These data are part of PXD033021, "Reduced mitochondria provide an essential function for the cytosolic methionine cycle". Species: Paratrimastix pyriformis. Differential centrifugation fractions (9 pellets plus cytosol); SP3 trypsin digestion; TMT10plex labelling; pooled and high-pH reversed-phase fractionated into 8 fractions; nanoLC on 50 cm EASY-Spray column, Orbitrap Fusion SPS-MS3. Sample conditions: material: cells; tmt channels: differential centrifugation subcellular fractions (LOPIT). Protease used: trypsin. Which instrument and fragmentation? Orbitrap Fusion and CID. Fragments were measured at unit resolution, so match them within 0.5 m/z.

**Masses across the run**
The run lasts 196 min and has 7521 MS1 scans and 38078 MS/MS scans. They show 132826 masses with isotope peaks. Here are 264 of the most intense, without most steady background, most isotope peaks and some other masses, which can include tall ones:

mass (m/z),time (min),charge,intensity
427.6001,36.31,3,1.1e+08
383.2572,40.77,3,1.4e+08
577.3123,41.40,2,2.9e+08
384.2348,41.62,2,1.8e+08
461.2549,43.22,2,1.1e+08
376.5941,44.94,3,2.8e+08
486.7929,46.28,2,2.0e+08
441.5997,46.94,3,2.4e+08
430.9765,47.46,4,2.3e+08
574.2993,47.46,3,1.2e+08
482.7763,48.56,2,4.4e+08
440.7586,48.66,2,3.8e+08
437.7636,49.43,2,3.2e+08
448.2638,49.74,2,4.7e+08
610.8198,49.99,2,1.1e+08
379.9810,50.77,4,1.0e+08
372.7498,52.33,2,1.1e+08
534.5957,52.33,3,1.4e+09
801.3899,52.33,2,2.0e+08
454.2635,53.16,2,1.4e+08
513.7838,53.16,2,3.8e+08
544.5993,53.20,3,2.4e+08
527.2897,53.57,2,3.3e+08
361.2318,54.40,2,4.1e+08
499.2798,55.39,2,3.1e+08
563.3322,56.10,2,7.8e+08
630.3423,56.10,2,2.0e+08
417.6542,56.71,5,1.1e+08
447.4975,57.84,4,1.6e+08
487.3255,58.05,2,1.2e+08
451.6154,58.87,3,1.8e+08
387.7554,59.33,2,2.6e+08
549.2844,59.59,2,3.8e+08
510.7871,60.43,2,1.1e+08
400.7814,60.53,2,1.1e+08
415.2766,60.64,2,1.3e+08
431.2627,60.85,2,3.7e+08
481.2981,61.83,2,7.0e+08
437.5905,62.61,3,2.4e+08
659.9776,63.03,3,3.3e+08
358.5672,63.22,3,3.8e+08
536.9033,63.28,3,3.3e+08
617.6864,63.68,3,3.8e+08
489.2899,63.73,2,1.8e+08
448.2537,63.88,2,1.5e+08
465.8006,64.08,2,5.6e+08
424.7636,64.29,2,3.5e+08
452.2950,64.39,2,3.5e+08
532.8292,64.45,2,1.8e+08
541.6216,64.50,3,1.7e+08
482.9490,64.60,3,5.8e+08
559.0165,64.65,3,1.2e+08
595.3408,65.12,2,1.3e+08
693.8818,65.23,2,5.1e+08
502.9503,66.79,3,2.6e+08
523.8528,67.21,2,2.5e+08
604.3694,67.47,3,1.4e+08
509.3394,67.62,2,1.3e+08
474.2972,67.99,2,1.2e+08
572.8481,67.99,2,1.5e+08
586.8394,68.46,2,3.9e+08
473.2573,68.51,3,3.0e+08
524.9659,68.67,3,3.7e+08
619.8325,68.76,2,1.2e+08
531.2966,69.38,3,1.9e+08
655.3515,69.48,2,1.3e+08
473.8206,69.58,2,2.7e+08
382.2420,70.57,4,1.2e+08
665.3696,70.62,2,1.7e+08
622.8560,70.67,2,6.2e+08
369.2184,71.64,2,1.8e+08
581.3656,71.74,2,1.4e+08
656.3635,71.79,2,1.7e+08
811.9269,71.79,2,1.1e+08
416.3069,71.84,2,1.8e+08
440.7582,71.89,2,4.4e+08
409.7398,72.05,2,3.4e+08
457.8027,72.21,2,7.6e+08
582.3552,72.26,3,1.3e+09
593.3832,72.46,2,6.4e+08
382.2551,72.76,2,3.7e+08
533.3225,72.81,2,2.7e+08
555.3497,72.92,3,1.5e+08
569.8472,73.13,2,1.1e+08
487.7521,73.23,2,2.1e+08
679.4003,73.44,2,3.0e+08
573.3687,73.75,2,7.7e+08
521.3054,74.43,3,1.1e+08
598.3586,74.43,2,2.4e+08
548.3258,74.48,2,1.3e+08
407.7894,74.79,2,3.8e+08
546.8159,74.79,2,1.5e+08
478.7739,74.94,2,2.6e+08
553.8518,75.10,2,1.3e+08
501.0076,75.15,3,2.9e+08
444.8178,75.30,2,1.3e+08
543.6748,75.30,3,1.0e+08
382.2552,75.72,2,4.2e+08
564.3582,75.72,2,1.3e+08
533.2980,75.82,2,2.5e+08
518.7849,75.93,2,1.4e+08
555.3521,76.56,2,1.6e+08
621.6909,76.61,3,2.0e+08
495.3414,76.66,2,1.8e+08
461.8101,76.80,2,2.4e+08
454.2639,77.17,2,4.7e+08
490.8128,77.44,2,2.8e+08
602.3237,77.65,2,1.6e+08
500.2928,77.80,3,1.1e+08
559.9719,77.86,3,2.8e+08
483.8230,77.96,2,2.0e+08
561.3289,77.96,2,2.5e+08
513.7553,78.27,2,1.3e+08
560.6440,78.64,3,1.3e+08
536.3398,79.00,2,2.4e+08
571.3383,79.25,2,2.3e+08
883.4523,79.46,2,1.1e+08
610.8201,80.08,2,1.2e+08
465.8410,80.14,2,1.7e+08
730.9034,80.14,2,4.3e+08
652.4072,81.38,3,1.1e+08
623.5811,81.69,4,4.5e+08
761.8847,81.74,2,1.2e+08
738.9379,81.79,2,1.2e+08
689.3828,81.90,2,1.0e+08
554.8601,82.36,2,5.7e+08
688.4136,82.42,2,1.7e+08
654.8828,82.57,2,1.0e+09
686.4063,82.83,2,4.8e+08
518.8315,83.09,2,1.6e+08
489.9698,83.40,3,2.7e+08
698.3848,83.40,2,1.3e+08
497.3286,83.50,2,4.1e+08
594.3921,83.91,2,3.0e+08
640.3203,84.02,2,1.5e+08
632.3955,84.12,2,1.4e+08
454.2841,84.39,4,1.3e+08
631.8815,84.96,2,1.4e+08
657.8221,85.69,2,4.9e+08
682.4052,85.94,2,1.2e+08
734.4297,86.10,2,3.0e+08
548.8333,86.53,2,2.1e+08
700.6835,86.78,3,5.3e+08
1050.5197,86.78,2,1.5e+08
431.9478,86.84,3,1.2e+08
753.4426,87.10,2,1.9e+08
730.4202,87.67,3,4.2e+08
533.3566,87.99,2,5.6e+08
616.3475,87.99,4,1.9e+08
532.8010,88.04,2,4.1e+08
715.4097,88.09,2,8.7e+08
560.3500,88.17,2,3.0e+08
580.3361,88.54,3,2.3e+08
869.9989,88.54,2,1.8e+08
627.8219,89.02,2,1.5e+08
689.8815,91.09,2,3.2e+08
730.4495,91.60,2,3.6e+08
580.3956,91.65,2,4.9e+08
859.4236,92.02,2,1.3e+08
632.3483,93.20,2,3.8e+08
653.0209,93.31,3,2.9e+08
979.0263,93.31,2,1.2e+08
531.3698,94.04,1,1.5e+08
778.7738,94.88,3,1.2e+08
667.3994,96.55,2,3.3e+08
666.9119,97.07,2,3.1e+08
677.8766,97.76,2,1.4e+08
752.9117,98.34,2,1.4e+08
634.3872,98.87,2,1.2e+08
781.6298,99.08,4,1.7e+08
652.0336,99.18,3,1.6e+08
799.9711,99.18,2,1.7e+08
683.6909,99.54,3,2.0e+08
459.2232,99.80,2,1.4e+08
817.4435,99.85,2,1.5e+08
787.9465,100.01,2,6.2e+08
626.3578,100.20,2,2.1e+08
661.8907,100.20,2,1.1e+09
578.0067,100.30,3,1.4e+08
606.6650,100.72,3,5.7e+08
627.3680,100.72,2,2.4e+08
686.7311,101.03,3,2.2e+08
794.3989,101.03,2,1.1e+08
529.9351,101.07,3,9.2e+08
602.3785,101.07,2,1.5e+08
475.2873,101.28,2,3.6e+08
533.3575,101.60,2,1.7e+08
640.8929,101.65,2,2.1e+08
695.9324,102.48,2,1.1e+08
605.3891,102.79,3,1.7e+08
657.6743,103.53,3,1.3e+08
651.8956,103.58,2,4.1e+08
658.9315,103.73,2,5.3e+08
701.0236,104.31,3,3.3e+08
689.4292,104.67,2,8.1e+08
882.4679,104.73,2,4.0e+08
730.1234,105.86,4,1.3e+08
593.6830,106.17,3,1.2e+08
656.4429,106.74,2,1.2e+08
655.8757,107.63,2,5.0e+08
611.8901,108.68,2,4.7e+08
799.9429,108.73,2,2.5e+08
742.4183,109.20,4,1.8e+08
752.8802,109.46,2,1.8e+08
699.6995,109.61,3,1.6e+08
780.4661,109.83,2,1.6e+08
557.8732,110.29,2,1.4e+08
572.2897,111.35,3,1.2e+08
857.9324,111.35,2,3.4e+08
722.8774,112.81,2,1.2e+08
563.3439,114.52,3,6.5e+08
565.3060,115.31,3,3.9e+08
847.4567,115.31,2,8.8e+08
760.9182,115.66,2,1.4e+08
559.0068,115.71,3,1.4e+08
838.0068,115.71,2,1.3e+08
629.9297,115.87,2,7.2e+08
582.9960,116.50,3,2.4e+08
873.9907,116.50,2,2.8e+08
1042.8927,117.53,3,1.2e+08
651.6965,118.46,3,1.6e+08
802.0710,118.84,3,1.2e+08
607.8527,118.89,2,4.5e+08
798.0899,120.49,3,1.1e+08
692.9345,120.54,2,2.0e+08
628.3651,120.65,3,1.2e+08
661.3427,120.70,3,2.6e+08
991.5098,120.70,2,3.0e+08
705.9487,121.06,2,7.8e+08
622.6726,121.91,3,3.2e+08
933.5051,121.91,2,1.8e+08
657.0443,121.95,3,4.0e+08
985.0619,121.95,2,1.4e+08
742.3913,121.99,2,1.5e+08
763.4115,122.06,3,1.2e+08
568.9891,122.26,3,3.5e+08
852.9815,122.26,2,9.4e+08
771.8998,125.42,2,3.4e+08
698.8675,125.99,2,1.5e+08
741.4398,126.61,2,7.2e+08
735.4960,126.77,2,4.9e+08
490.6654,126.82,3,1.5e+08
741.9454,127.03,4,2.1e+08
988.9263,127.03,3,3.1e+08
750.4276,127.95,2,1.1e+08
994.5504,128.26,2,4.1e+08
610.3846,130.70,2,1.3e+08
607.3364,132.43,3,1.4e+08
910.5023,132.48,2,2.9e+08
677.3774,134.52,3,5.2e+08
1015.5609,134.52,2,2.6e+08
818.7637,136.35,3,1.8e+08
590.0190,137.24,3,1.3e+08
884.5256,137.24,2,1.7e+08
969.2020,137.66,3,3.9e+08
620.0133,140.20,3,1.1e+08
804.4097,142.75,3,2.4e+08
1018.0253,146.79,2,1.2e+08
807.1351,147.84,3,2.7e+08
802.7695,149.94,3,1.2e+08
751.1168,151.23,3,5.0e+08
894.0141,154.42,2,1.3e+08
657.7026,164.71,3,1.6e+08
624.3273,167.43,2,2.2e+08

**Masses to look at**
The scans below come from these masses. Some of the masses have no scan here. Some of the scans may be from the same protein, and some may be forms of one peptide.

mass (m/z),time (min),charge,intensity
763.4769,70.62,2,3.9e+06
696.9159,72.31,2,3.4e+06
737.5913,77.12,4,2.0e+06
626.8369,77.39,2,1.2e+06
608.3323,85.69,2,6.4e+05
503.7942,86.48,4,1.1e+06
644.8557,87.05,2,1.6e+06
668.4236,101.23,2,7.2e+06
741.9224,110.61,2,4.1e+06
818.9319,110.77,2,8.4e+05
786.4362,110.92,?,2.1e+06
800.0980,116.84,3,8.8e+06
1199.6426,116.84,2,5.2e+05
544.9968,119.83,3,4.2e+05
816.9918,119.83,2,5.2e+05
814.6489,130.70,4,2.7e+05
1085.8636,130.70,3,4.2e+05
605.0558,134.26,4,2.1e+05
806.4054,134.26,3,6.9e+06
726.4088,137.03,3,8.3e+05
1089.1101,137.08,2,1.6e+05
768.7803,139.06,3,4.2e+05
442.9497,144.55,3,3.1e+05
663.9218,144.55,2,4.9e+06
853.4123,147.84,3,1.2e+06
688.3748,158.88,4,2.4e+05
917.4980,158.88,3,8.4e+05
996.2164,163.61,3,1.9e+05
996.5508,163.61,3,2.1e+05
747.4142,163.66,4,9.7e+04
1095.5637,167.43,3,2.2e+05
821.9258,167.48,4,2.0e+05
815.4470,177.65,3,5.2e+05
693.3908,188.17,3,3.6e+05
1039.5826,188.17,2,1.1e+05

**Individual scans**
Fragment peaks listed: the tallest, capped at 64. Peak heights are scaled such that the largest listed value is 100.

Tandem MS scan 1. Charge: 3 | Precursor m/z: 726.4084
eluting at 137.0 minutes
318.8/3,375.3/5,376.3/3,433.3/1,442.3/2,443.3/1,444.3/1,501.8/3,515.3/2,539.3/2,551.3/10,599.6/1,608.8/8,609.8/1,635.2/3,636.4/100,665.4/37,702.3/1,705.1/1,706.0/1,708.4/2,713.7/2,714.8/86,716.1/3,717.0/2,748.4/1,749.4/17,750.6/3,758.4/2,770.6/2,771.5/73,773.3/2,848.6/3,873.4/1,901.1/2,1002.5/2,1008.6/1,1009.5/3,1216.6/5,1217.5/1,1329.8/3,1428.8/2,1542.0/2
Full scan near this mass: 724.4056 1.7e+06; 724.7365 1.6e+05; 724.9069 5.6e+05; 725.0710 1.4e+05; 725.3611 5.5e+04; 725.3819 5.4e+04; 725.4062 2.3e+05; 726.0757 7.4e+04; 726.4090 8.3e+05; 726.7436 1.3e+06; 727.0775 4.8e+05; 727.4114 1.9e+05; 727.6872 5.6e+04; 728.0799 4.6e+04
Interpreted peaks:
ion	m/z
y2+ +YK[TMT6plex]	539.3
y3+ +P	636.4
y3++	318.8
y4+ +I	749.4
y4++	375.3
y5+ +V	848.6
b8++	501.8
b9++ +V	551.3
b10+ +D	1216.6
b10++	608.8
b11+ +L	1329.8
b11++	665.4
b12+ +V	1428.8
b12++	714.8
b13++ +I	771.5
y4+ isotope	750.6
b10+ isotope	1217.5
Putative peptide: [TMT6plex]-TIADGADEVDLVIPYK[TMT6plex]
Estimated confidence: almost certain, 99%

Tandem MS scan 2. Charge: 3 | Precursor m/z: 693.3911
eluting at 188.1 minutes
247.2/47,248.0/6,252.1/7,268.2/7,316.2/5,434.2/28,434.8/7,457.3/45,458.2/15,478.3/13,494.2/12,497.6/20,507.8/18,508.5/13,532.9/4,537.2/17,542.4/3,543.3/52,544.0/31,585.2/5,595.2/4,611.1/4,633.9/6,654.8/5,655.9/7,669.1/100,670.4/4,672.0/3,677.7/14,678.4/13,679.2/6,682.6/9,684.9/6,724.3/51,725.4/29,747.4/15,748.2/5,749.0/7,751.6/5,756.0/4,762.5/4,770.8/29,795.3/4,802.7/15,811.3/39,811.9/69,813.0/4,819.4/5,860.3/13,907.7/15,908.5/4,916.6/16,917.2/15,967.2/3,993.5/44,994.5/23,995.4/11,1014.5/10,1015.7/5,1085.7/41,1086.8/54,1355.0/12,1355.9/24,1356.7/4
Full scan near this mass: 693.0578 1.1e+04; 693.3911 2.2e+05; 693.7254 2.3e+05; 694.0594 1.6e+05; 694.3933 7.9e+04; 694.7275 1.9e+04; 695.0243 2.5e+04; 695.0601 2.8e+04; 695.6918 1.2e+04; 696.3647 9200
Interpreted peaks:
ion	m/z
y2+ +PM	247.2
y4+ +PL	457.3
y7+ +PAV	724.3
y10+ +PTA	993.5
b4+	542.4
b8+	1014.5
b8++	507.8
b9+ +A	1085.7
b9++	543.3
b12+ +PTA	1355.0
b12++	677.7
b15++ +PAV	811.9
b16++ +P	860.3
b17++ +L	916.6
b12-H2O++	669.1
b15-H2O++	802.7
b17-H2O++	907.7
y4+ isotope	458.2
y7+ isotope	725.4
y10+ isotope	994.5
Putative peptide: [TMT6plex]-IAAGLDPFAPTAPAVPLPM
Estimated confidence: almost certain, 99%

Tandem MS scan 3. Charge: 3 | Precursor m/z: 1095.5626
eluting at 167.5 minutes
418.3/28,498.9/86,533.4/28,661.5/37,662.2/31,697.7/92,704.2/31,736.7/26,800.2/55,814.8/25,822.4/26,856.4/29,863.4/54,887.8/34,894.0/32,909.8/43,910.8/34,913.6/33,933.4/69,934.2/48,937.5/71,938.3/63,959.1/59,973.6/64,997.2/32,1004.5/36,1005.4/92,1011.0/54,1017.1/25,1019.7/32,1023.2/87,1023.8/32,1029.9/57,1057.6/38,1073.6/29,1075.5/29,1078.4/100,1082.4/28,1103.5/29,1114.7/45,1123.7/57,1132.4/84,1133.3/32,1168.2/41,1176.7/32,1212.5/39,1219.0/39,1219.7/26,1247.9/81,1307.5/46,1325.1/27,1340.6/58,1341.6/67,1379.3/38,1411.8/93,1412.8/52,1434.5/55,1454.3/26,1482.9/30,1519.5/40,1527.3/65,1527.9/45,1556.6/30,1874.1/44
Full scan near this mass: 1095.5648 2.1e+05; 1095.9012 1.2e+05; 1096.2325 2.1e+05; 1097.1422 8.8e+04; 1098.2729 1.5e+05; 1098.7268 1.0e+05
Interpreted peaks:
ion	m/z
y3+ +WGR	418.3
y8+	933.4
y9+ +A	1004.5
y10+ +V	1103.5
y18++	937.5
y20++ +TA	1023.8
b14+	1340.6
b15+ +A	1411.8
b25++	1176.7
b26++ +A	1212.5
b30++	1434.5
b31++ +W	1527.3
b23-H2O++	1082.4
y8+ isotope	934.2
b15+ isotope	1412.8
Putative peptide: [TMT6plex]-ATPGAGAAAVADGTAPAGIETTTVAAMEALWGR
Estimated confidence: highly likely, 90%

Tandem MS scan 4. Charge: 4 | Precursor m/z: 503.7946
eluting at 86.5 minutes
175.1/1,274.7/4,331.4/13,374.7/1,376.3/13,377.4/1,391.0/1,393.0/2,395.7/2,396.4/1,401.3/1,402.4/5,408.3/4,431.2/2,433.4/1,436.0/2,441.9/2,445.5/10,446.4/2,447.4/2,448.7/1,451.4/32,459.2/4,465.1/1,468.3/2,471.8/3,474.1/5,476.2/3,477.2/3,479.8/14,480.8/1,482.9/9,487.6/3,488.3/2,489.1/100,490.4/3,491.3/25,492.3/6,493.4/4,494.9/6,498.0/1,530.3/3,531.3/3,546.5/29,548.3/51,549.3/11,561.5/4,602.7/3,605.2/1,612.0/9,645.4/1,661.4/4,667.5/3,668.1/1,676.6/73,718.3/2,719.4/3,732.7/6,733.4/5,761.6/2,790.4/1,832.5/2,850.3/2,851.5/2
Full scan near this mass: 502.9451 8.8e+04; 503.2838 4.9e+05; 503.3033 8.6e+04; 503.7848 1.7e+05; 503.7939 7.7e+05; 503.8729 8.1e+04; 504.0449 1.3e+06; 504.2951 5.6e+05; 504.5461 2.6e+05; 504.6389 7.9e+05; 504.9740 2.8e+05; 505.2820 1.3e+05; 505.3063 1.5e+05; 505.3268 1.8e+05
Interpreted peaks:
ion	m/z
y1+ +K[TMT6plex]	376.3
y2+ +D	491.3
y3+ +G	548.3
y3++	274.7
y4+ +L	661.4
y4++	331.4
b6++	447.4
b8++ +DL	561.5
b9++ +T	612.0
b10++ +E	676.6
b10+++	451.4
b11+++ +L	489.1
b12++ +G	761.6
b13+++ +D	546.5
y3-H2O+	530.3
y1+ isotope	377.4
y2+ isotope	492.3
y3+ isotope	549.3
Putative peptide: [TMT6plex]-RGISHLDLTELGDK[TMT6plex]
Estimated confidence: highly likely, 95%

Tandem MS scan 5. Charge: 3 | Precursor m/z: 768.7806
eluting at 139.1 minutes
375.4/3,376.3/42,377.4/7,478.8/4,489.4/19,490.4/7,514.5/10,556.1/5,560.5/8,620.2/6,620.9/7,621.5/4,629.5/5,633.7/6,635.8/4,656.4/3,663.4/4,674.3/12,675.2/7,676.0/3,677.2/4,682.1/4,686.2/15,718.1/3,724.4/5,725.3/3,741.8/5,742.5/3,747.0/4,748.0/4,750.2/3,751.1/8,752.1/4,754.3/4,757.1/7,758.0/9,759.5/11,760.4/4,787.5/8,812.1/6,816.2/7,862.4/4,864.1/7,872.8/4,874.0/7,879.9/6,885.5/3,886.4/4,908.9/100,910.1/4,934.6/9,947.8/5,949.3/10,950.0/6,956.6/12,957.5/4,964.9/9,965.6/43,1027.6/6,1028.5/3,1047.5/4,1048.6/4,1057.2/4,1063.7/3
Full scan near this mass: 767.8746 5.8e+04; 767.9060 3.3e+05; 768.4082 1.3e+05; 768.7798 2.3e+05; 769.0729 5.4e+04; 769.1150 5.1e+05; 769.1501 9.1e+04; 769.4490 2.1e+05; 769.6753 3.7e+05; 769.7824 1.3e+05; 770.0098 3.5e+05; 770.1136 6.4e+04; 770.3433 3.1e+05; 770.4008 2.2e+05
Interpreted peaks:
ion	m/z
y1+ +K[TMT6plex]	376.3
y2+ +I	489.4
y3+ +A	560.5
y4+ +N	674.3
y5+ +L	787.5
y6+ +M[Oxidation]	934.6
b7+	885.5
b8+ +A	956.6
b9+ +A	1027.6
b9++	514.5
b12++ +TEI	686.2
b13++ +M[Oxidation]	759.5
b16++ +LNA	908.9
b17++ +I	964.9
y12-H2O++	758.0
y1+ isotope	377.4
y2+ isotope	490.4
b8+ isotope	957.5
b9+ isotope	1028.5
Putative peptide: [TMT6plex]-SPVSATLAATEIM[Oxidation]LNAIK[TMT6plex]
Estimated confidence: almost certain, 99%

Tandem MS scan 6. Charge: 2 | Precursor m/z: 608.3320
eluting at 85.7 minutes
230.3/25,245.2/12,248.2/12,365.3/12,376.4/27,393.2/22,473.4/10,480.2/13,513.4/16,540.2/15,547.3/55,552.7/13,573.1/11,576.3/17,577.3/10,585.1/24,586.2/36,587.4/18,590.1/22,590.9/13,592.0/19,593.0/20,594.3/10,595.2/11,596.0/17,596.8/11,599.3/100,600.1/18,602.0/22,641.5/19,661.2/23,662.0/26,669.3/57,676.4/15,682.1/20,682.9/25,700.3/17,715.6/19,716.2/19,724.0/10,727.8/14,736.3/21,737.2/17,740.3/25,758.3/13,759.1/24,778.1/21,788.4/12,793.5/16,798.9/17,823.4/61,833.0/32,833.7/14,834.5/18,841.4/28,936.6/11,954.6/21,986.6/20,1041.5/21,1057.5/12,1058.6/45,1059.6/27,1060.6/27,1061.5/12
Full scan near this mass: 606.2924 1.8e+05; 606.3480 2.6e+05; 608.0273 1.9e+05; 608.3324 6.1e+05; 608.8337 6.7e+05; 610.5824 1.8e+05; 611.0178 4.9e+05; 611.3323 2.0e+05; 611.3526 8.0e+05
Interpreted peaks:
ion	m/z
y5+	547.3
y6+ +E	676.4
y7+ +F	823.4
b1+ +[TMT6plex]-Y	393.2
b2+ +F	540.2
b3+ +E	669.3
b4+ +A	740.3
b5+ +T	841.4
b6+ +L	954.6
b7+ +S	1041.5
a1+	365.3
parent-H2O++	599.3
Putative peptide: [TMT6plex]-YFEATLSR
Estimated confidence: almost certain, 99%

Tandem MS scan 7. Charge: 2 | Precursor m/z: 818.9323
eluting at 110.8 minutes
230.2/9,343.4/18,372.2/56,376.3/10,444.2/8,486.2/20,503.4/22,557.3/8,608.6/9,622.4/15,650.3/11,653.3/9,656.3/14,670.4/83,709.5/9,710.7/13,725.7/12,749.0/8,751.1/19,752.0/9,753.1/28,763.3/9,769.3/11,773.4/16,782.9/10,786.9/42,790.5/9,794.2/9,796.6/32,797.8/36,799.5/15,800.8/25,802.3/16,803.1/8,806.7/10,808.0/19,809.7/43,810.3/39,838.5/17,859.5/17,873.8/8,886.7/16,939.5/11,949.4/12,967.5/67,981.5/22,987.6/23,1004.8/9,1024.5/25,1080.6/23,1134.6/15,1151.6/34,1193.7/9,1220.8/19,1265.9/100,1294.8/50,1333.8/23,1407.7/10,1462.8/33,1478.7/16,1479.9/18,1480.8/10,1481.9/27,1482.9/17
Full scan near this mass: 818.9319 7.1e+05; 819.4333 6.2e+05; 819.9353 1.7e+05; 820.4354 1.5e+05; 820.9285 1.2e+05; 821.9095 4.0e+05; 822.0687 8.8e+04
Interpreted peaks:
ion	m/z
y6+	670.4
y7+ +E	799.5
y8+ +S	886.7
y9+ +T	987.6
y10+ +F	1134.6
y11+ +C[Carbamidomethyl]	1294.8
b1+ +[TMT6plex]-L	343.4
b2+ +C[Carbamidomethyl]	503.4
b3+ +F	650.3
b5+ +TS	838.5
b6+ +E	967.5
b7+ +G	1024.5
b9+ +PV	1220.8
b10+ +L	1333.8
b11+ +E	1462.8
a3+	622.4
parent-H2O++	809.7
Putative peptide: [TMT6plex]-LC[Carbamidomethyl]FTSEGPVLER
Estimated confidence: almost certain, 99%

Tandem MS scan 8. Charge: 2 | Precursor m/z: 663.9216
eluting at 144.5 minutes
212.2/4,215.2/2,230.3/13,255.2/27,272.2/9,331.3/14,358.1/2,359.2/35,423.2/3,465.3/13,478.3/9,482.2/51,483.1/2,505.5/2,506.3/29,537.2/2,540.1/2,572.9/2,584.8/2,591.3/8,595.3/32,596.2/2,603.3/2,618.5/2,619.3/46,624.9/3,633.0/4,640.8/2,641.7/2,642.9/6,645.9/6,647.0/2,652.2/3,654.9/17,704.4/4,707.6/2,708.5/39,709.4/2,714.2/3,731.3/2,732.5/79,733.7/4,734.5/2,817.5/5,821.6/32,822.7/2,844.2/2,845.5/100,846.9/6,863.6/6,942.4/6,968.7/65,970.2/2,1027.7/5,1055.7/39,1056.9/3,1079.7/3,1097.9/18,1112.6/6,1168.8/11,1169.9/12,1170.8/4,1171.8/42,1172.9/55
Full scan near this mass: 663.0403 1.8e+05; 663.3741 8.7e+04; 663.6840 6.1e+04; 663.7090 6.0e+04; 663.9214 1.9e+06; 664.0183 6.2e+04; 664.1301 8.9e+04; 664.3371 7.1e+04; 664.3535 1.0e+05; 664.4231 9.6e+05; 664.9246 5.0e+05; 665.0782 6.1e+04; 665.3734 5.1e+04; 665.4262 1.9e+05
Interpreted peaks:
ion	m/z
y2+ +PR	272.2
y4+ +PL	482.2
y5+ +L	595.3
y6+ +L	708.5
y7+ +L	821.6
y8+ +F	968.7
b1+ +[TMT6plex]-E	359.2
b2+ +F	506.3
b3+ +L	619.3
b4+ +L	732.5
b5+ +L	845.5
b7+ +PL	1055.7
y2-NH3+	255.2
y4-NH3+	465.3
a1+	331.3
a2+	478.3
a3+	591.3
a4+	704.4
a5+	817.5
a7+	1027.7
parent-H2O++	654.9
y4+ isotope	483.1
y5+ isotope	596.2
y6+ isotope	709.4
y7+ isotope	822.7
b7+ isotope	1056.9
Putative peptide: [TMT6plex]-EFLLLPLPR
Estimated confidence: almost certain, 99%

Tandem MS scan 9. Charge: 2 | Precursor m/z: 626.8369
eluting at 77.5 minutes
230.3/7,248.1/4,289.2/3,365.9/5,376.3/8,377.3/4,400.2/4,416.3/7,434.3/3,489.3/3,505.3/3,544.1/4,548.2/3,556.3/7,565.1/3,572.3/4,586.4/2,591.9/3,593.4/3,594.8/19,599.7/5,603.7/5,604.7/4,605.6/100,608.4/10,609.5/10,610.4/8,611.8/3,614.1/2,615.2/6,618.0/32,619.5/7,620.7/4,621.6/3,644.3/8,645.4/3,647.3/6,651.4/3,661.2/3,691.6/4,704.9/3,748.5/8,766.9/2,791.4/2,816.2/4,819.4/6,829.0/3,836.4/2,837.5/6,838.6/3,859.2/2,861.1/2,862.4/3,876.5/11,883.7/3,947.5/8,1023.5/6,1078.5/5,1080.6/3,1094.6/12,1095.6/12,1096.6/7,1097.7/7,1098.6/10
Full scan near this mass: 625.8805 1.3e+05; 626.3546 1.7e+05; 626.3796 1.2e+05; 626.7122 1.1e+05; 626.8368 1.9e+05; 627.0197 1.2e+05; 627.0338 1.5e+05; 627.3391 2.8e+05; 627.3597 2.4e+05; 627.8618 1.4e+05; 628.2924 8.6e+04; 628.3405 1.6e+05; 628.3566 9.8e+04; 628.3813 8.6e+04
Interpreted peaks:
ion	m/z
y4+	505.3
y8+	876.5
b3+ +[TMT6plex]-FGN	548.2
b4+ +V	647.3
b5+ +T	748.5
b7+ +AQ	947.5
b8+ +M	1078.5
y2-NH3+	289.2
parent-H2O++	618.0
Putative peptide: [TMT6plex]-FGNVTAQMR
Estimated confidence: almost certain, 99%

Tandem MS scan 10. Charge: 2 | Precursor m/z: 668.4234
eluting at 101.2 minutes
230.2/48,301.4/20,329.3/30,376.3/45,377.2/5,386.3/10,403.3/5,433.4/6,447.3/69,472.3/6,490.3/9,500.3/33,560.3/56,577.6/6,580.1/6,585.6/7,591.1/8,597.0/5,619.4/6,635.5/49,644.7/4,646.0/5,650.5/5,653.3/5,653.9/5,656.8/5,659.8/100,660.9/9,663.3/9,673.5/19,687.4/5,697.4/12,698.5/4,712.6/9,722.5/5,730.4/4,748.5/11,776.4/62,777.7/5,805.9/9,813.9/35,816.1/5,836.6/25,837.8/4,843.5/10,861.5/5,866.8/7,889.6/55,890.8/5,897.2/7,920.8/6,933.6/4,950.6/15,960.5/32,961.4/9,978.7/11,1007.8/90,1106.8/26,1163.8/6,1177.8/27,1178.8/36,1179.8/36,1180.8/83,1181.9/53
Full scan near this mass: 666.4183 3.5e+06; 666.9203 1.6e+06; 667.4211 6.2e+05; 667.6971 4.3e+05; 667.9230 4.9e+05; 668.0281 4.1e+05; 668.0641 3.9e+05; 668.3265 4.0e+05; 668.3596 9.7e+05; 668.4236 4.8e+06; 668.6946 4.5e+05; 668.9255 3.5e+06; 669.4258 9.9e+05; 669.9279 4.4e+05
Interpreted peaks:
ion	m/z
y1+ +K[TMT6plex]	376.3
y2+ +A	447.3
y3+ +L	560.3
y4+ +L	673.5
y5+ +Y	836.6
y6+ +N	950.6
y7+ +G	1007.8
b1+ +[TMT6plex]-V	329.3
b2+ +G	386.3
b3+ +N	500.3
b4+ +Y	663.3
b5+ +L	776.4
b6+ +L	889.6
b7+ +A	960.5
y6-NH3+	933.6
a1+	301.4
a3+	472.3
a5+	748.5
a6+	861.5
parent-H2O++	659.8
y1+ isotope	377.2
b7+ isotope	961.4
Putative peptide: [TMT6plex]-VGNYLLAK[TMT6plex]
Estimated confidence: almost certain, 99%

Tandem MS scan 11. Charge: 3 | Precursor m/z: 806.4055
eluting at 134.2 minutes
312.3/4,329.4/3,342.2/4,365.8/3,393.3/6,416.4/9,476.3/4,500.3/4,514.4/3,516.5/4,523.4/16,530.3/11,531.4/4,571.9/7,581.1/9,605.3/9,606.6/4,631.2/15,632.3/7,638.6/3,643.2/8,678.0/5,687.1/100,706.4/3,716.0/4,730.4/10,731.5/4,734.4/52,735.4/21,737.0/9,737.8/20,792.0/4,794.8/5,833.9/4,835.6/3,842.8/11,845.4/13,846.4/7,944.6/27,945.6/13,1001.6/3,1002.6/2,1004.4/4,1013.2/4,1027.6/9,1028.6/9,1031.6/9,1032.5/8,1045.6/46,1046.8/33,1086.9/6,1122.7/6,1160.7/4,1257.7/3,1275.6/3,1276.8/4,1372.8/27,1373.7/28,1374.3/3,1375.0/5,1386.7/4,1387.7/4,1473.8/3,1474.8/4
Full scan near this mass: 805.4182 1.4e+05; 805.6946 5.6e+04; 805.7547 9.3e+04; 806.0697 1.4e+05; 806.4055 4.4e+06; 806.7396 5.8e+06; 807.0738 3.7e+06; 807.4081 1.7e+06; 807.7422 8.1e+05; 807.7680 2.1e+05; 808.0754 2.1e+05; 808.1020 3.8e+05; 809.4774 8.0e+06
Interpreted peaks:
ion	m/z
y3+ +FAR	393.3
y4+ +H	530.3
y5+ +T	631.2
y6+ +V	730.4
y6++	365.8
y7+ +D	845.4
y8+ +W	1031.6
y9+ +E	1160.7
y9++	581.1
y10+ +D	1275.6
y10++	638.6
y11+ +P	1372.8
y11++	687.1
y12+ +T	1473.8
y12++	737.8
y14++ +PL	842.8
b1+ +[TMT6plex]-V	329.4
b2+ +F	476.3
b3+ +E	605.3
b4+ +E	734.4
b5++ +P	416.4
b7+ +LT	1045.6
b7++	523.4
b9+ +PD	1257.7
b10+ +E	1386.7
b15++	1013.2
b7-H2O+	1027.6
b6+ or b14++	944.6
y4+ isotope	531.4
y5+ isotope	632.3
y6+ isotope	731.5
b4+ isotope	735.4
y7+ isotope	846.4
y8+ isotope	1032.5
b7+ isotope	1046.8
y11+ isotope	1373.7
b10+ isotope	1387.7
Putative peptide: [TMT6plex]-VFEEPLTPDEWDVTHFAR
Estimated confidence: almost certain, 99%

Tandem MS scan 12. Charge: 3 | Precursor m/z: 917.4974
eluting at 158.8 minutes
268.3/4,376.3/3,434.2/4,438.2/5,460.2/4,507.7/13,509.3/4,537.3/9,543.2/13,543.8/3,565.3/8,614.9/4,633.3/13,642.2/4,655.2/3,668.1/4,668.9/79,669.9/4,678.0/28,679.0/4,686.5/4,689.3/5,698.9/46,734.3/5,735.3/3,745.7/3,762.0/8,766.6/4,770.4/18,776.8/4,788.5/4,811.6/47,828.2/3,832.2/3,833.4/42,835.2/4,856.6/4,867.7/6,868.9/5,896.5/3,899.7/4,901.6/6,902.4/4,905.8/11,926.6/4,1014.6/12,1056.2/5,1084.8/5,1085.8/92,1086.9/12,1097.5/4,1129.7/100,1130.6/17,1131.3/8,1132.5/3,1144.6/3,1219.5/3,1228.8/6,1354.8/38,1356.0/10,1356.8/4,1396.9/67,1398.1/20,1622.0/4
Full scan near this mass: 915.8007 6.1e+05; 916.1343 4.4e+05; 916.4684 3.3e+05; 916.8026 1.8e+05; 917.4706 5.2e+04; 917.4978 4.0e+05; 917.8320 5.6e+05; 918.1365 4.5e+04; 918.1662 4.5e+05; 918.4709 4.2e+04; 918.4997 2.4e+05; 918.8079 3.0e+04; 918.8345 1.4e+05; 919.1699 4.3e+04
Compared with scan 2, this peptide measures about 672.32 Da heavier. The peaks in common include scan 2's b9+, b12+, b12++ and b15++. Moved by the same mass: scan 2's y4+ to 1129.7 (y11+ here), y7+ to 1396.9 (y14+ here).
Interpreted peaks:
ion	m/z
y11+	1129.7
y11++	565.3
y12+ +V	1228.8
y12++	614.9
y14+ +PA	1396.9
y14++	698.9
y17++ +PTA	833.4
y18++ +A	868.9
b6+	770.4
b7+ +P	867.7
b9+ +FA	1085.8
b12+ +PTA	1354.8
b12++	678.0
b14++ +PA	762.0
b15+ +V	1622.0
b15++	811.6
y9-H2O+	901.6
b8+ or y10-H2O+	1014.6
b9+ isotope	1086.9
y11+ isotope	1130.6
y14+ isotope	1398.1
Putative peptide: [TMT6plex]-IAAGLDPFAPTAPAVPLPMTAAASDR
Estimated confidence: highly likely, 90%

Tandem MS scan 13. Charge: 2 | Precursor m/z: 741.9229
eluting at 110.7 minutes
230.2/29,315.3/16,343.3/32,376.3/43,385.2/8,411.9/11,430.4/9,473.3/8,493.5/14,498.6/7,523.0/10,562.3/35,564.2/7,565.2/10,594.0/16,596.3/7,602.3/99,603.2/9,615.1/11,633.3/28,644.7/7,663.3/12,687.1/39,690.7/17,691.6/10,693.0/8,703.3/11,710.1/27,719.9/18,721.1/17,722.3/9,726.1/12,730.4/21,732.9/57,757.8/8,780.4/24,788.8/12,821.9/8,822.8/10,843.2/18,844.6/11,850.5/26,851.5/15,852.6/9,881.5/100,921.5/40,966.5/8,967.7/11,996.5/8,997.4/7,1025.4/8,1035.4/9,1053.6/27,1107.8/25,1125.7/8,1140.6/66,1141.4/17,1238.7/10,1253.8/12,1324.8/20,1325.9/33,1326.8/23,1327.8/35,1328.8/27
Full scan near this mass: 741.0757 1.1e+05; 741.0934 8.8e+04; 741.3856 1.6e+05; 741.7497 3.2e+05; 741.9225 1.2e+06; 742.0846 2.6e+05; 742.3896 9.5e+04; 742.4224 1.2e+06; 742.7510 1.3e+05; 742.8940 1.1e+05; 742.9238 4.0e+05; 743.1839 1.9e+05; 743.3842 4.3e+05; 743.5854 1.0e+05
Interpreted peaks:
ion	m/z
y1+ +K[TMT6plex]	376.3
y2+ +W	562.3
y3+ +A	633.3
y4+ +F	780.4
y5+ +T	881.5
y6+ +D	996.5
y6++	498.6
y7+ +G	1053.6
y8+ +S	1140.6
b1+ +[TMT6plex]-I	343.3
b2+ +S	430.4
b4+ +GD	602.3
b5+ +T	703.3
b6+ +F	850.5
b7+ +A	921.5
a1+	315.3
parent-H2O++	732.9
b4+ isotope	603.2
b6+ isotope	851.5
y8+ isotope	1141.4
Putative peptide: [TMT6plex]-ISGDTFAWK[TMT6plex]
Estimated confidence: almost certain, 99%

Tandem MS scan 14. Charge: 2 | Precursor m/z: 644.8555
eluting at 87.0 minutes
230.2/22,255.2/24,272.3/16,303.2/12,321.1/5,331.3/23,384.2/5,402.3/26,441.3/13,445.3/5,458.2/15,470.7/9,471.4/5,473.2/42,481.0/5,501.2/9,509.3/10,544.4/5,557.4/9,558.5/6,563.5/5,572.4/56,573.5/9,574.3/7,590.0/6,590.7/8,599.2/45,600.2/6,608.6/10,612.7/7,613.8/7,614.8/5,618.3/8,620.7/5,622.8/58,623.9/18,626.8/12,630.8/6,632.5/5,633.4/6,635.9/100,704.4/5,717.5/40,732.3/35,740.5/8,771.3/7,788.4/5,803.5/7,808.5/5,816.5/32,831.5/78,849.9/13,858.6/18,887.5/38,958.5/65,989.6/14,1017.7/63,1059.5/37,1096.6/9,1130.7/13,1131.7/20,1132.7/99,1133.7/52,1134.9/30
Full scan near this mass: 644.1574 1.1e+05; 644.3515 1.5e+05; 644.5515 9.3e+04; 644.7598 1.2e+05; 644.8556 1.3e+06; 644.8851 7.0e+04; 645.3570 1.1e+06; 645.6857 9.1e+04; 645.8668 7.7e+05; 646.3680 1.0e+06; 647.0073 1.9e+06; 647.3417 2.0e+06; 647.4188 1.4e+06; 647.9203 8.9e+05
Interpreted peaks:
ion	m/z
y2+ +PR	272.3
y3+ +W	458.2
y4+ +V	557.4
y5+ +C[Carbamidomethyl]	717.5
y6+ +V	816.5
y7+ +A	887.5
y8+ +A	958.5
b1+ +[TMT6plex]-T	331.3
b2+ +A	402.3
b3+ +A	473.2
b4+ +V	572.4
b5+ +C[Carbamidomethyl]	732.3
b6+ +V	831.5
b7+ +W	1017.7
y2-NH3+	255.2
y3-NH3+	441.3
b2-H2O+	384.2
b8-H2O+	1096.6
a1+	303.2
a3+	445.3
a4+	544.4
a5+	704.4
a6+	803.5
a7+	989.6
parent-H2O++	635.9
b4+ isotope	573.5
Putative peptide: [TMT6plex]-TAAVC[Carbamidomethyl]VWPR
Estimated confidence: almost certain, 99%

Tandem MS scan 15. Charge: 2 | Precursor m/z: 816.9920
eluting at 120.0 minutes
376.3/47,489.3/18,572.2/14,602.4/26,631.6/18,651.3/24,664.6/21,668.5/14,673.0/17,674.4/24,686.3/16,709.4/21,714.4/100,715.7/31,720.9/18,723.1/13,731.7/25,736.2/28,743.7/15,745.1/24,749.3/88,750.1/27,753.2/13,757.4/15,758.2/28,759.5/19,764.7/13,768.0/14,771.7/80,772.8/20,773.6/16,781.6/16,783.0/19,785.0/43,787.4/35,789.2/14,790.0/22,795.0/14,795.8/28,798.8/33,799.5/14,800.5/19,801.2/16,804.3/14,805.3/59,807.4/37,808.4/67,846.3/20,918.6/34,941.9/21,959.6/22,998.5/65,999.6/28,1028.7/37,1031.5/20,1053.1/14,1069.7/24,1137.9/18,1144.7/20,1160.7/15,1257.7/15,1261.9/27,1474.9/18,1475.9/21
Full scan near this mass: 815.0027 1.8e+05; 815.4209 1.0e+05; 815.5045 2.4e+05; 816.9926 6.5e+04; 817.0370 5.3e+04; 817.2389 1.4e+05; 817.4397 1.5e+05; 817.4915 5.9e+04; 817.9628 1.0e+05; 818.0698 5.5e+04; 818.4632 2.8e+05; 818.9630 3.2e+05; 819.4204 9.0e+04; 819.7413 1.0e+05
Relative to scan 5, this peptide measures about 671.35 Da lighter. Recurring here: that scan's y1+, y2+, y4+ and y5+.
Interpreted peaks:
ion	m/z
y1+ +K[TMT6plex]	376.3
y2+ +I	489.3
y4+ +NA	674.4
y5+ +L	787.4
y6+ +M	918.6
y7+ +I	1031.5
y8+ +E	1160.7
y9+ +T	1261.9
y9++	631.6
b4+	602.4
b5+ +I	715.7
b7+ +ML	959.6
b9+ +NA	1144.7
b10+ +I	1257.7
parent-H2O++	808.4
Putative peptide: [TMT6plex]-AATEIMLNAIK[TMT6plex]
Estimated confidence: almost certain, 99%

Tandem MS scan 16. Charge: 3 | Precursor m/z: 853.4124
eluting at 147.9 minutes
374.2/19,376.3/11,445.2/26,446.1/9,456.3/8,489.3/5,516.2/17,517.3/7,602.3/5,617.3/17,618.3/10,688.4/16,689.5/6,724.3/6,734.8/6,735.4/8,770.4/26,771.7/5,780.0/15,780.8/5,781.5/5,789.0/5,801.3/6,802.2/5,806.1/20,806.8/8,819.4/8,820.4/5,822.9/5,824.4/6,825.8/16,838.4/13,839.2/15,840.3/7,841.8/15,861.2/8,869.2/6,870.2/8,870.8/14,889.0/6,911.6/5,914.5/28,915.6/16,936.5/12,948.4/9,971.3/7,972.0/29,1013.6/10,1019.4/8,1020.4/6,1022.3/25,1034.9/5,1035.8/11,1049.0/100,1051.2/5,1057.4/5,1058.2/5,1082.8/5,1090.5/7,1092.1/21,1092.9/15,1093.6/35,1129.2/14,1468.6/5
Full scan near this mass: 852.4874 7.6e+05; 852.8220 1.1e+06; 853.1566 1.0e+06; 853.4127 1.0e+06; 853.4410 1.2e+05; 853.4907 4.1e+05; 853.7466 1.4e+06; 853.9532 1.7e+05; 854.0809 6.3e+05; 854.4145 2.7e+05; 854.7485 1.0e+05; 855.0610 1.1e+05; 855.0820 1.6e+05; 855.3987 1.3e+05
Interpreted peaks:
ion	m/z
y3+ +AQR	374.2
y4+ +A	445.2
y5+ +A	516.2
y6+ +T	617.3
y7+ +A	688.4
y8+ +M	819.4
y9+ +E	948.4
y10+ +A	1019.4
y11+ +A	1090.5
y17++	822.9
b5+	914.5
b11+	1468.6
b11++	734.8
b12++ +A	770.4
b13++ +A	806.1
b17++	1022.3
b18++ +A	1057.4
b19++ +A	1092.9
y4+ isotope	446.1
y5+ isotope	517.3
y7+ isotope	689.5
y8+ isotope	820.4
b5+ isotope	915.6
y10+ isotope	1020.4
Putative peptide: [TMT6plex]-TYFC[Carbamidomethyl]LPGADDVAAEMATAAAQR
Estimated confidence: almost certain, 99%

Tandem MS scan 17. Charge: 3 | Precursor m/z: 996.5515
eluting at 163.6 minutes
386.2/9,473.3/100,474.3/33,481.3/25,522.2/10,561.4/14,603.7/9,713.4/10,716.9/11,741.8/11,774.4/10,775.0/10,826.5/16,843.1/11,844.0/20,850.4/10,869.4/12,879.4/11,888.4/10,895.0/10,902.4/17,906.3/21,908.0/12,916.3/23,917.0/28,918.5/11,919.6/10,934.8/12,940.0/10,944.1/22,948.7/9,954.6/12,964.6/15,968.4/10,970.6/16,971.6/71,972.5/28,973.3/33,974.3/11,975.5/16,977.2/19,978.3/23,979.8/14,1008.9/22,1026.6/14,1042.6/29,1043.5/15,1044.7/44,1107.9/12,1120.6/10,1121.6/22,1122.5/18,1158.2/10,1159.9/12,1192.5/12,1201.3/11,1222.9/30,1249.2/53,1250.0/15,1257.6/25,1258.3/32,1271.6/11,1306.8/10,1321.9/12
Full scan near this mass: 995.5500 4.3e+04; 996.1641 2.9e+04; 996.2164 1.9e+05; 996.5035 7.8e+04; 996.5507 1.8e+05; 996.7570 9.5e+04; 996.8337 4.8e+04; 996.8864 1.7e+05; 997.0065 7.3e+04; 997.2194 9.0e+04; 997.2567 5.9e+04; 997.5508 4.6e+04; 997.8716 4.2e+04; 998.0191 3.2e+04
Interpreted peaks:
ion	m/z
y2+ +PK[TMT6plex]	473.3
y7+	971.6
y8+ +A	1042.6
b2+ +[TMT6plex]-VG	386.2
b6+	713.4
b7+ +L	826.5
b9+ +SM	1044.7
b17++	973.3
b22++	1201.3
b9-H2O+	1026.6
y2+ isotope	474.3
y7+ isotope	972.5
y8+ isotope	1043.5
Putative peptide: [TMT6plex]-VGAGQALSMPEVLADYLAPSNSIPK[TMT6plex] via the M+1 peak
Estimated confidence: highly likely, 90%

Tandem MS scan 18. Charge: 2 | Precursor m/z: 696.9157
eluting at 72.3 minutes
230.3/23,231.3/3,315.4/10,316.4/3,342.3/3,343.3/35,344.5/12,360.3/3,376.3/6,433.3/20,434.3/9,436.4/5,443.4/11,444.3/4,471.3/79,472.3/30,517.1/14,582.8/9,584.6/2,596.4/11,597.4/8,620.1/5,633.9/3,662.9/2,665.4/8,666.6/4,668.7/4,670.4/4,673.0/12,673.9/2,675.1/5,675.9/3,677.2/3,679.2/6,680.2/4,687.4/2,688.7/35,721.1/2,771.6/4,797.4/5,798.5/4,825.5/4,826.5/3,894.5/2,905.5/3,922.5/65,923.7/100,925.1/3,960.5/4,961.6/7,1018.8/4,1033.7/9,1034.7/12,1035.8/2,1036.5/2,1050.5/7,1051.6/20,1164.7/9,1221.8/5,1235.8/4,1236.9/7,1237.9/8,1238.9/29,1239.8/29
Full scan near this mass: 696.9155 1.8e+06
Interpreted peaks:
ion	m/z
y1+ +K[TMT6plex]	376.3
y2+ +G	433.3
y3+ +Y	596.4
y5+ +QT	825.5
y6+ +P	922.5
y7+ +Q	1050.5
b1+ +[TMT6plex]-L	343.3
b2+ +Q	471.3
b5+ +PQT	797.4
b6+ +Y	960.5
y6-NH3+	905.5
y7-NH3+	1033.7
a1+	315.4
a2+	443.4
b2+ isotope	472.3
Putative peptide: [TMT6plex]-LQPQTYGK[TMT6plex]
Estimated confidence: almost certain, 99%

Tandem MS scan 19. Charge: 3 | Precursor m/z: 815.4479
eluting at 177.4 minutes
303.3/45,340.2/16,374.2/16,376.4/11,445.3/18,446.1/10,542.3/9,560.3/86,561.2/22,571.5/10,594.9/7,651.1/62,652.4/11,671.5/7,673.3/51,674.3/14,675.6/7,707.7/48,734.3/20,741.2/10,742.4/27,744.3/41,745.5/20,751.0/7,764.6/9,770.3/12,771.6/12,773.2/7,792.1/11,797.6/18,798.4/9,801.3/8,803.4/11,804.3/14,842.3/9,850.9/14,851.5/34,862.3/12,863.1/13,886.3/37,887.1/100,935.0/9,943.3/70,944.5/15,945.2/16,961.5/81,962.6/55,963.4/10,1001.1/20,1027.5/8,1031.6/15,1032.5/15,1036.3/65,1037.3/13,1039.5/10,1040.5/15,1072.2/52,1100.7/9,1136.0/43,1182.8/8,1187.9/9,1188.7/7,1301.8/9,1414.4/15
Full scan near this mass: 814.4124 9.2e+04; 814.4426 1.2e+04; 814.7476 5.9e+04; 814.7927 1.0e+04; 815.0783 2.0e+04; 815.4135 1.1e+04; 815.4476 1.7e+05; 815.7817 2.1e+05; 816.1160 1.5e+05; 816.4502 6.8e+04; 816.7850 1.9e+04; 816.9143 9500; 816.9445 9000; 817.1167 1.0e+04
Interpreted peaks:
ion	m/z
y3+ +GAR	303.3
y4+ +A	374.2
y5+ +A	445.3
y6+ +D	560.3
y7+ +L	673.3
y8+ +A	744.3
y11+ +SEA	1031.6
y15++	742.4
y16++ +V	792.1
b3+ +[TMT6plex]-VEL	571.5
b4+ +Y	734.3
b5+ +Q	862.3
b6+ +V	961.5
b9++ +PEL	651.1
b10++ +L	707.7
b11++ +S	751.0
b13++ +EA	850.9
b14++ +A	886.3
b15++ +L	943.3
b17++ +DA	1036.3
b20++ +AGA	1136.0
b7-H2O+	1040.5
y6+ isotope	561.2
y7+ isotope	674.3
b6+ isotope	962.6
Putative peptide: [TMT6plex]-VELYQVPELLSEAALDAAGAR
Estimated confidence: almost certain, 99%

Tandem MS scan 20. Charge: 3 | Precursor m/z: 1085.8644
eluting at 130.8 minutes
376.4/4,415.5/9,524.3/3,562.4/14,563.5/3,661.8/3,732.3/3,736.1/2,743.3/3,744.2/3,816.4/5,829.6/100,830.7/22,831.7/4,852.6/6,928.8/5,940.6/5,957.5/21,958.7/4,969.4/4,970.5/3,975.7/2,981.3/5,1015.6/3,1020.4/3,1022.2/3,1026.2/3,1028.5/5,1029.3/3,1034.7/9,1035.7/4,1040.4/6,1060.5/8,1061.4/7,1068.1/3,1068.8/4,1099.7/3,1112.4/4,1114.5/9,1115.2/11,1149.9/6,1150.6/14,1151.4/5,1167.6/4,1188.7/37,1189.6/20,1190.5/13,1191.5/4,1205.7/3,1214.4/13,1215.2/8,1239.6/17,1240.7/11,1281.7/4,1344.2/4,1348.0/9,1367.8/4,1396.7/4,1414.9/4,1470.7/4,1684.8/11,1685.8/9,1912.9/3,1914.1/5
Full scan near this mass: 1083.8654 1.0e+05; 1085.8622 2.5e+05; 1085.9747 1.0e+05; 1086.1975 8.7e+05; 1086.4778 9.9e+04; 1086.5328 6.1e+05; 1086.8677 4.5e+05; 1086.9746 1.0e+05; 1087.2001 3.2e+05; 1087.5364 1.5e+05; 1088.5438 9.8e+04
Interpreted peaks:
ion	m/z
y1+ +K[TMT6plex]	376.4
y3+ +GQ[Deamidated]	562.4
y6+ +PAV	829.6
y6++	415.5
y7+ +Q	957.5
y8+ +A	1028.5
y9+ +A	1099.7
y18++	1034.7
b2+ +[TMT6plex]-FF	524.3
b4+ +YE	816.4
b6+ +DE	1060.5
b7+ +Q	1188.7
b10+ +PQG	1470.7
b12+ +DV	1684.8
b14+ +DL	1912.9
b17++ +DEA	1114.5
b19++ +AQ	1214.4
b22++ +PAV	1348.0
y7-NH3+	940.6
b9-NH3+	1396.7
y3+ isotope	563.5
y6+ isotope	830.7
y7+ isotope	958.7
b7+ isotope	1189.6
b12+ isotope	1685.8
Putative peptide: [TMT6plex]-FFYEDEQPQGDVDLDEAAQPAVGQ[Deamidated]K[TMT6plex]
Estimated confidence: highly likely, 95%

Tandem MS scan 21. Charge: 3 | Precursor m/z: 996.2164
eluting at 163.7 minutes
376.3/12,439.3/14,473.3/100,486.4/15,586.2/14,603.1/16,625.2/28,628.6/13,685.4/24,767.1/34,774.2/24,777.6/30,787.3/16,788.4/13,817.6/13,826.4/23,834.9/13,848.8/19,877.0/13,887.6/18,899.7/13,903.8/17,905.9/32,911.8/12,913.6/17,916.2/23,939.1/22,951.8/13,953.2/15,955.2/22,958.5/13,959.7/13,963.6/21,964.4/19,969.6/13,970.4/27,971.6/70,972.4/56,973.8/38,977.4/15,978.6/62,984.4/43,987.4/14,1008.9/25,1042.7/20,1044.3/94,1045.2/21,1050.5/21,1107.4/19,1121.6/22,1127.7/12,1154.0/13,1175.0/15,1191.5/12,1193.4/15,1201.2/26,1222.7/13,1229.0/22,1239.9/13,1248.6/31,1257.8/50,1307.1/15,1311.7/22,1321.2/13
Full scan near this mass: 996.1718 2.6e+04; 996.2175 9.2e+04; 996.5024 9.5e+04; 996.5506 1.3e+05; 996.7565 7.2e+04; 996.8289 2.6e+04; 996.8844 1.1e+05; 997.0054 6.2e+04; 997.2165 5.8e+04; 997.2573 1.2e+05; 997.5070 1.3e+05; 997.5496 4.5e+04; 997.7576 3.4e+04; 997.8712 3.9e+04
Interpreted peaks:
ion	m/z
y1+ +K[TMT6plex]	376.3
y2+ +P	473.3
y3+ +I	586.2
y5+ +NS	787.3
y7+ +PS	971.6
y8+ +A	1042.7
b7+	826.4
b8+ +S	913.6
b14++	777.6
b15++ +D	834.9
b22++	1201.2
b23++ +I	1257.8
b3-H2O+	439.3
b5-NH3+	625.2
b23-H2O++	1248.6
b12++ or a6+	685.4
Putative peptide: [TMT6plex]-VGAGQALSMPEVLADYLAPSNSIPK[TMT6plex]
Estimated confidence: highly likely, 90%

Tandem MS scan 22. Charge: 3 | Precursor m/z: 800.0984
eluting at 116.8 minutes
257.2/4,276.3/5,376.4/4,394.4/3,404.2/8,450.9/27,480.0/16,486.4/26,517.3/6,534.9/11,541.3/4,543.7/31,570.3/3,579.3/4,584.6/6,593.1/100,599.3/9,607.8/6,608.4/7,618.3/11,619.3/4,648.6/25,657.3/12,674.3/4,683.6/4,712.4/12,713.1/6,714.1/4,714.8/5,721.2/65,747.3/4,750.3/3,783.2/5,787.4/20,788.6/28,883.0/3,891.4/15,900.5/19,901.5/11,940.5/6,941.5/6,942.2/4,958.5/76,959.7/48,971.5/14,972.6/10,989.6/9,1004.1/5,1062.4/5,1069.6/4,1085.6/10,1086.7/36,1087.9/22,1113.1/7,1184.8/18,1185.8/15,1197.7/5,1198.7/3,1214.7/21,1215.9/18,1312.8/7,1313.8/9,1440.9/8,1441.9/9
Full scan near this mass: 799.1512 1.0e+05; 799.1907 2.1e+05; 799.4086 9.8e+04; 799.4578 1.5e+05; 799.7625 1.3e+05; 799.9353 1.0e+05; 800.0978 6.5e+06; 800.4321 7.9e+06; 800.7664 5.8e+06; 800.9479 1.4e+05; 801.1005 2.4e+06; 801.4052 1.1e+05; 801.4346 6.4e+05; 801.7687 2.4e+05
Interpreted peaks:
ion	m/z
y2+ +TR	276.3
y3+ +Q	404.2
y4+ +L	517.3
y5+ +T	618.3
y6+ +E	747.3
y8+ +PN	958.5
y8++	480.0
y9+ +Q	1086.7
y9++	543.7
y10+ +Q	1214.7
y10++	607.8
y11+ +V	1313.8
b4+	674.3
b5+ +L	787.4
b6+ +L	900.5
b6++	450.9
b7+ +A	971.5
b7++	486.4
b8+ +N	1085.6
b9+ +V	1184.8
b9++	593.1
b10+ +Q	1312.8
b11+ +Q	1440.9
b11++	721.2
b14++ +PNE	891.4
b17++ +TLQ	1062.4
y8-H2O+	940.5
y9-NH3+	1069.6
y9-H2O++	534.9
y10-NH3+	1197.7
y10-NH3++ or y10-H2O++	599.3
y11++ or b10++	657.3
y5+ isotope	619.3
b6+ isotope	901.5
y8+ isotope	959.7
b7+ isotope	972.6
b9+ isotope	1185.8
y10-NH3+ isotope	1198.7
y10+ isotope	1215.9
b11+ isotope	1441.9
Putative peptide: [TMT6plex]-EVDTLLANVQQPNETLQTR
Estimated confidence: almost certain, 99%

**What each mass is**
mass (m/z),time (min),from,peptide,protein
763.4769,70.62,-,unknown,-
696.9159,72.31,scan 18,[TMT6plex]-LQPQTYGK[TMT6plex],Nucleolar complex protein 4 (A0ABQ8URZ4)
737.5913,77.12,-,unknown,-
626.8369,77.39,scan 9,[TMT6plex]-FGNVTAQMR,deoxyribose-phosphate aldolase (A0ABQ8ULX1)
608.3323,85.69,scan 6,[TMT6plex]-YFEATLSR,KIF-binding protein (A0ABQ8UMV5)
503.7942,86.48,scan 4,[TMT6plex]-RGISHLDLTELGDK[TMT6plex],deoxyribose-phosphate aldolase (A0ABQ8ULX1)
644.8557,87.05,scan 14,[TMT6plex]-TAAVC[Carbamidomethyl]VWPR,deoxyribose-phosphate aldolase (A0ABQ8ULX1)
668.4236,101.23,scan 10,[TMT6plex]-VGNYLLAK[TMT6plex],non-specific serine/threonine protein kinase (A0ABQ8UBR8)
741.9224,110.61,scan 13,[TMT6plex]-ISGDTFAWK[TMT6plex],non-specific serine/threonine protein kinase (A0ABQ8UBR8)
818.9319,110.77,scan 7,[TMT6plex]-LC[Carbamidomethyl]FTSEGPVLER,Uncharacterized protein (A0ABQ8UUL2)
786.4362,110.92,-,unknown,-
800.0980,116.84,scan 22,[TMT6plex]-EVDTLLANVQQPNETLQTR,Nucleolar complex protein 4 (A0ABQ8URZ4)
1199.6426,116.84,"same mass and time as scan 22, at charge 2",[TMT6plex]-EVDTLLANVQQPNETLQTR,Nucleolar complex protein 4 (A0ABQ8URZ4)
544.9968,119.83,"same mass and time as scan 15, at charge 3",[TMT6plex]-AATEIMLNAIK[TMT6plex],deoxyribose-phosphate aldolase (A0ABQ8ULX1)
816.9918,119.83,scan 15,[TMT6plex]-AATEIMLNAIK[TMT6plex],deoxyribose-phosphate aldolase (A0ABQ8ULX1)
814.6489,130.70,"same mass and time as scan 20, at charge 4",[TMT6plex]-FFYEDEQPQGDVDLDEAAQPAVGQ[Deamidated]K[TMT6plex],Nucleolar complex protein 4 (A0ABQ8URZ4)
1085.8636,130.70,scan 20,[TMT6plex]-FFYEDEQPQGDVDLDEAAQPAVGQ[Deamidated]K[TMT6plex],Nucleolar complex protein 4 (A0ABQ8URZ4)
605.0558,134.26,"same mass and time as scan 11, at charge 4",[TMT6plex]-VFEEPLTPDEWDVTHFAR,Nucleolar complex protein 4 (A0ABQ8URZ4)
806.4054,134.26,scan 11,[TMT6plex]-VFEEPLTPDEWDVTHFAR,Nucleolar complex protein 4 (A0ABQ8URZ4)
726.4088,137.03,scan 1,[TMT6plex]-TIADGADEVDLVIPYK[TMT6plex],deoxyribose-phosphate aldolase (A0ABQ8ULX1)
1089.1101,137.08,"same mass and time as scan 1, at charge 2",[TMT6plex]-TIADGADEVDLVIPYK[TMT6plex],deoxyribose-phosphate aldolase (A0ABQ8ULX1)
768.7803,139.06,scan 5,[TMT6plex]-SPVSATLAATEIM[Oxidation]LNAIK[TMT6plex],deoxyribose-phosphate aldolase (A0ABQ8ULX1)
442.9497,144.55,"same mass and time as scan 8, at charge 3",[TMT6plex]-EFLLLPLPR,Nucleolar complex protein 4 (A0ABQ8URZ4)
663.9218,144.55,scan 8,[TMT6plex]-EFLLLPLPR,Nucleolar complex protein 4 (A0ABQ8URZ4)
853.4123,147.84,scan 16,[TMT6plex]-TYFC[Carbamidomethyl]LPGADDVAAEMATAAAQR,Uncharacterized protein (A0ABQ8ULW4)
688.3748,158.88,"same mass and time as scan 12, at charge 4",[TMT6plex]-IAAGLDPFAPTAPAVPLPMTAAASDR,non-specific serine/threonine protein kinase (A0ABQ8UBR8)
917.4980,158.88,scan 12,[TMT6plex]-IAAGLDPFAPTAPAVPLPMTAAASDR,non-specific serine/threonine protein kinase (A0ABQ8UBR8)
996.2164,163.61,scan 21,[TMT6plex]-VGAGQALSMPEVLADYLAPSNSIPK[TMT6plex],Uncharacterized protein (A0ABQ8UUL2)
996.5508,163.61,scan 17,[TMT6plex]-VGAGQALSMPEVLADYLAPSNSIPK[TMT6plex] via the M+1 peak,Uncharacterized protein (A0ABQ8UUL2)
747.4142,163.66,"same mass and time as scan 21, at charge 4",[TMT6plex]-VGAGQALSMPEVLADYLAPSNSIPK[TMT6plex],Uncharacterized protein (A0ABQ8UUL2)
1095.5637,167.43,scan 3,[TMT6plex]-ATPGAGAAAVADGTAPAGIETTTVAAMEALWGR,KIF-binding protein (A0ABQ8UMV5)
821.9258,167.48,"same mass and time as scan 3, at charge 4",[TMT6plex]-ATPGAGAAAVADGTAPAGIETTTVAAMEALWGR,KIF-binding protein (A0ABQ8UMV5)
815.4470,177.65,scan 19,[TMT6plex]-VELYQVPELLSEAALDAAGAR,deoxyribose-phosphate aldolase (A0ABQ8ULX1)
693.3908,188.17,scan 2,[TMT6plex]-IAAGLDPFAPTAPAVPLPM,non-specific serine/threonine protein kinase (A0ABQ8UBR8)
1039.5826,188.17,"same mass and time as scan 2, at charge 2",[TMT6plex]-IAAGLDPFAPTAPAVPLPM,non-specific serine/threonine protein kinase (A0ABQ8UBR8)

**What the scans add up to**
- Scans 1, 4, 5, 9, 14, 15 and 19: 7 peptides of deoxyribose-phosphate aldolase (PAPYR_5681, A0ABQ8ULX1). These scans cover residues 16-36, 67-75, 236-249, 269-277, 316-331 and 395-412 of its 480 residues.
- Scans 2, 10, 12 and 13: 4 peptides of non-specific serine/threonine protein kinase (PAPYR_10385, A0ABQ8UBR8). These scans cover residues 35-42, 357-382 and 885-893 of its 905 residues.
- Scans 3 and 6: 2 peptides of KIF-binding protein (PAPYR_3125, A0ABQ8UMV5). These scans cover residues 179-186 and 234-266 of its 1078 residues.
- Scans 7, 17 and 21: 2 peptides of Uncharacterized protein (PAPYR_837, A0ABQ8UUL2). These scans cover residues 625-649 and 1541-1552 of its 1555 residues.
- Scans 8, 11, 18, 20 and 22: 5 peptides of Nucleolar complex protein 4 (PAPYR_1605, A0ABQ8URZ4). These scans cover residues 23-41, 154-178, 188-195, 203-211 and 443-460 of its 531 residues.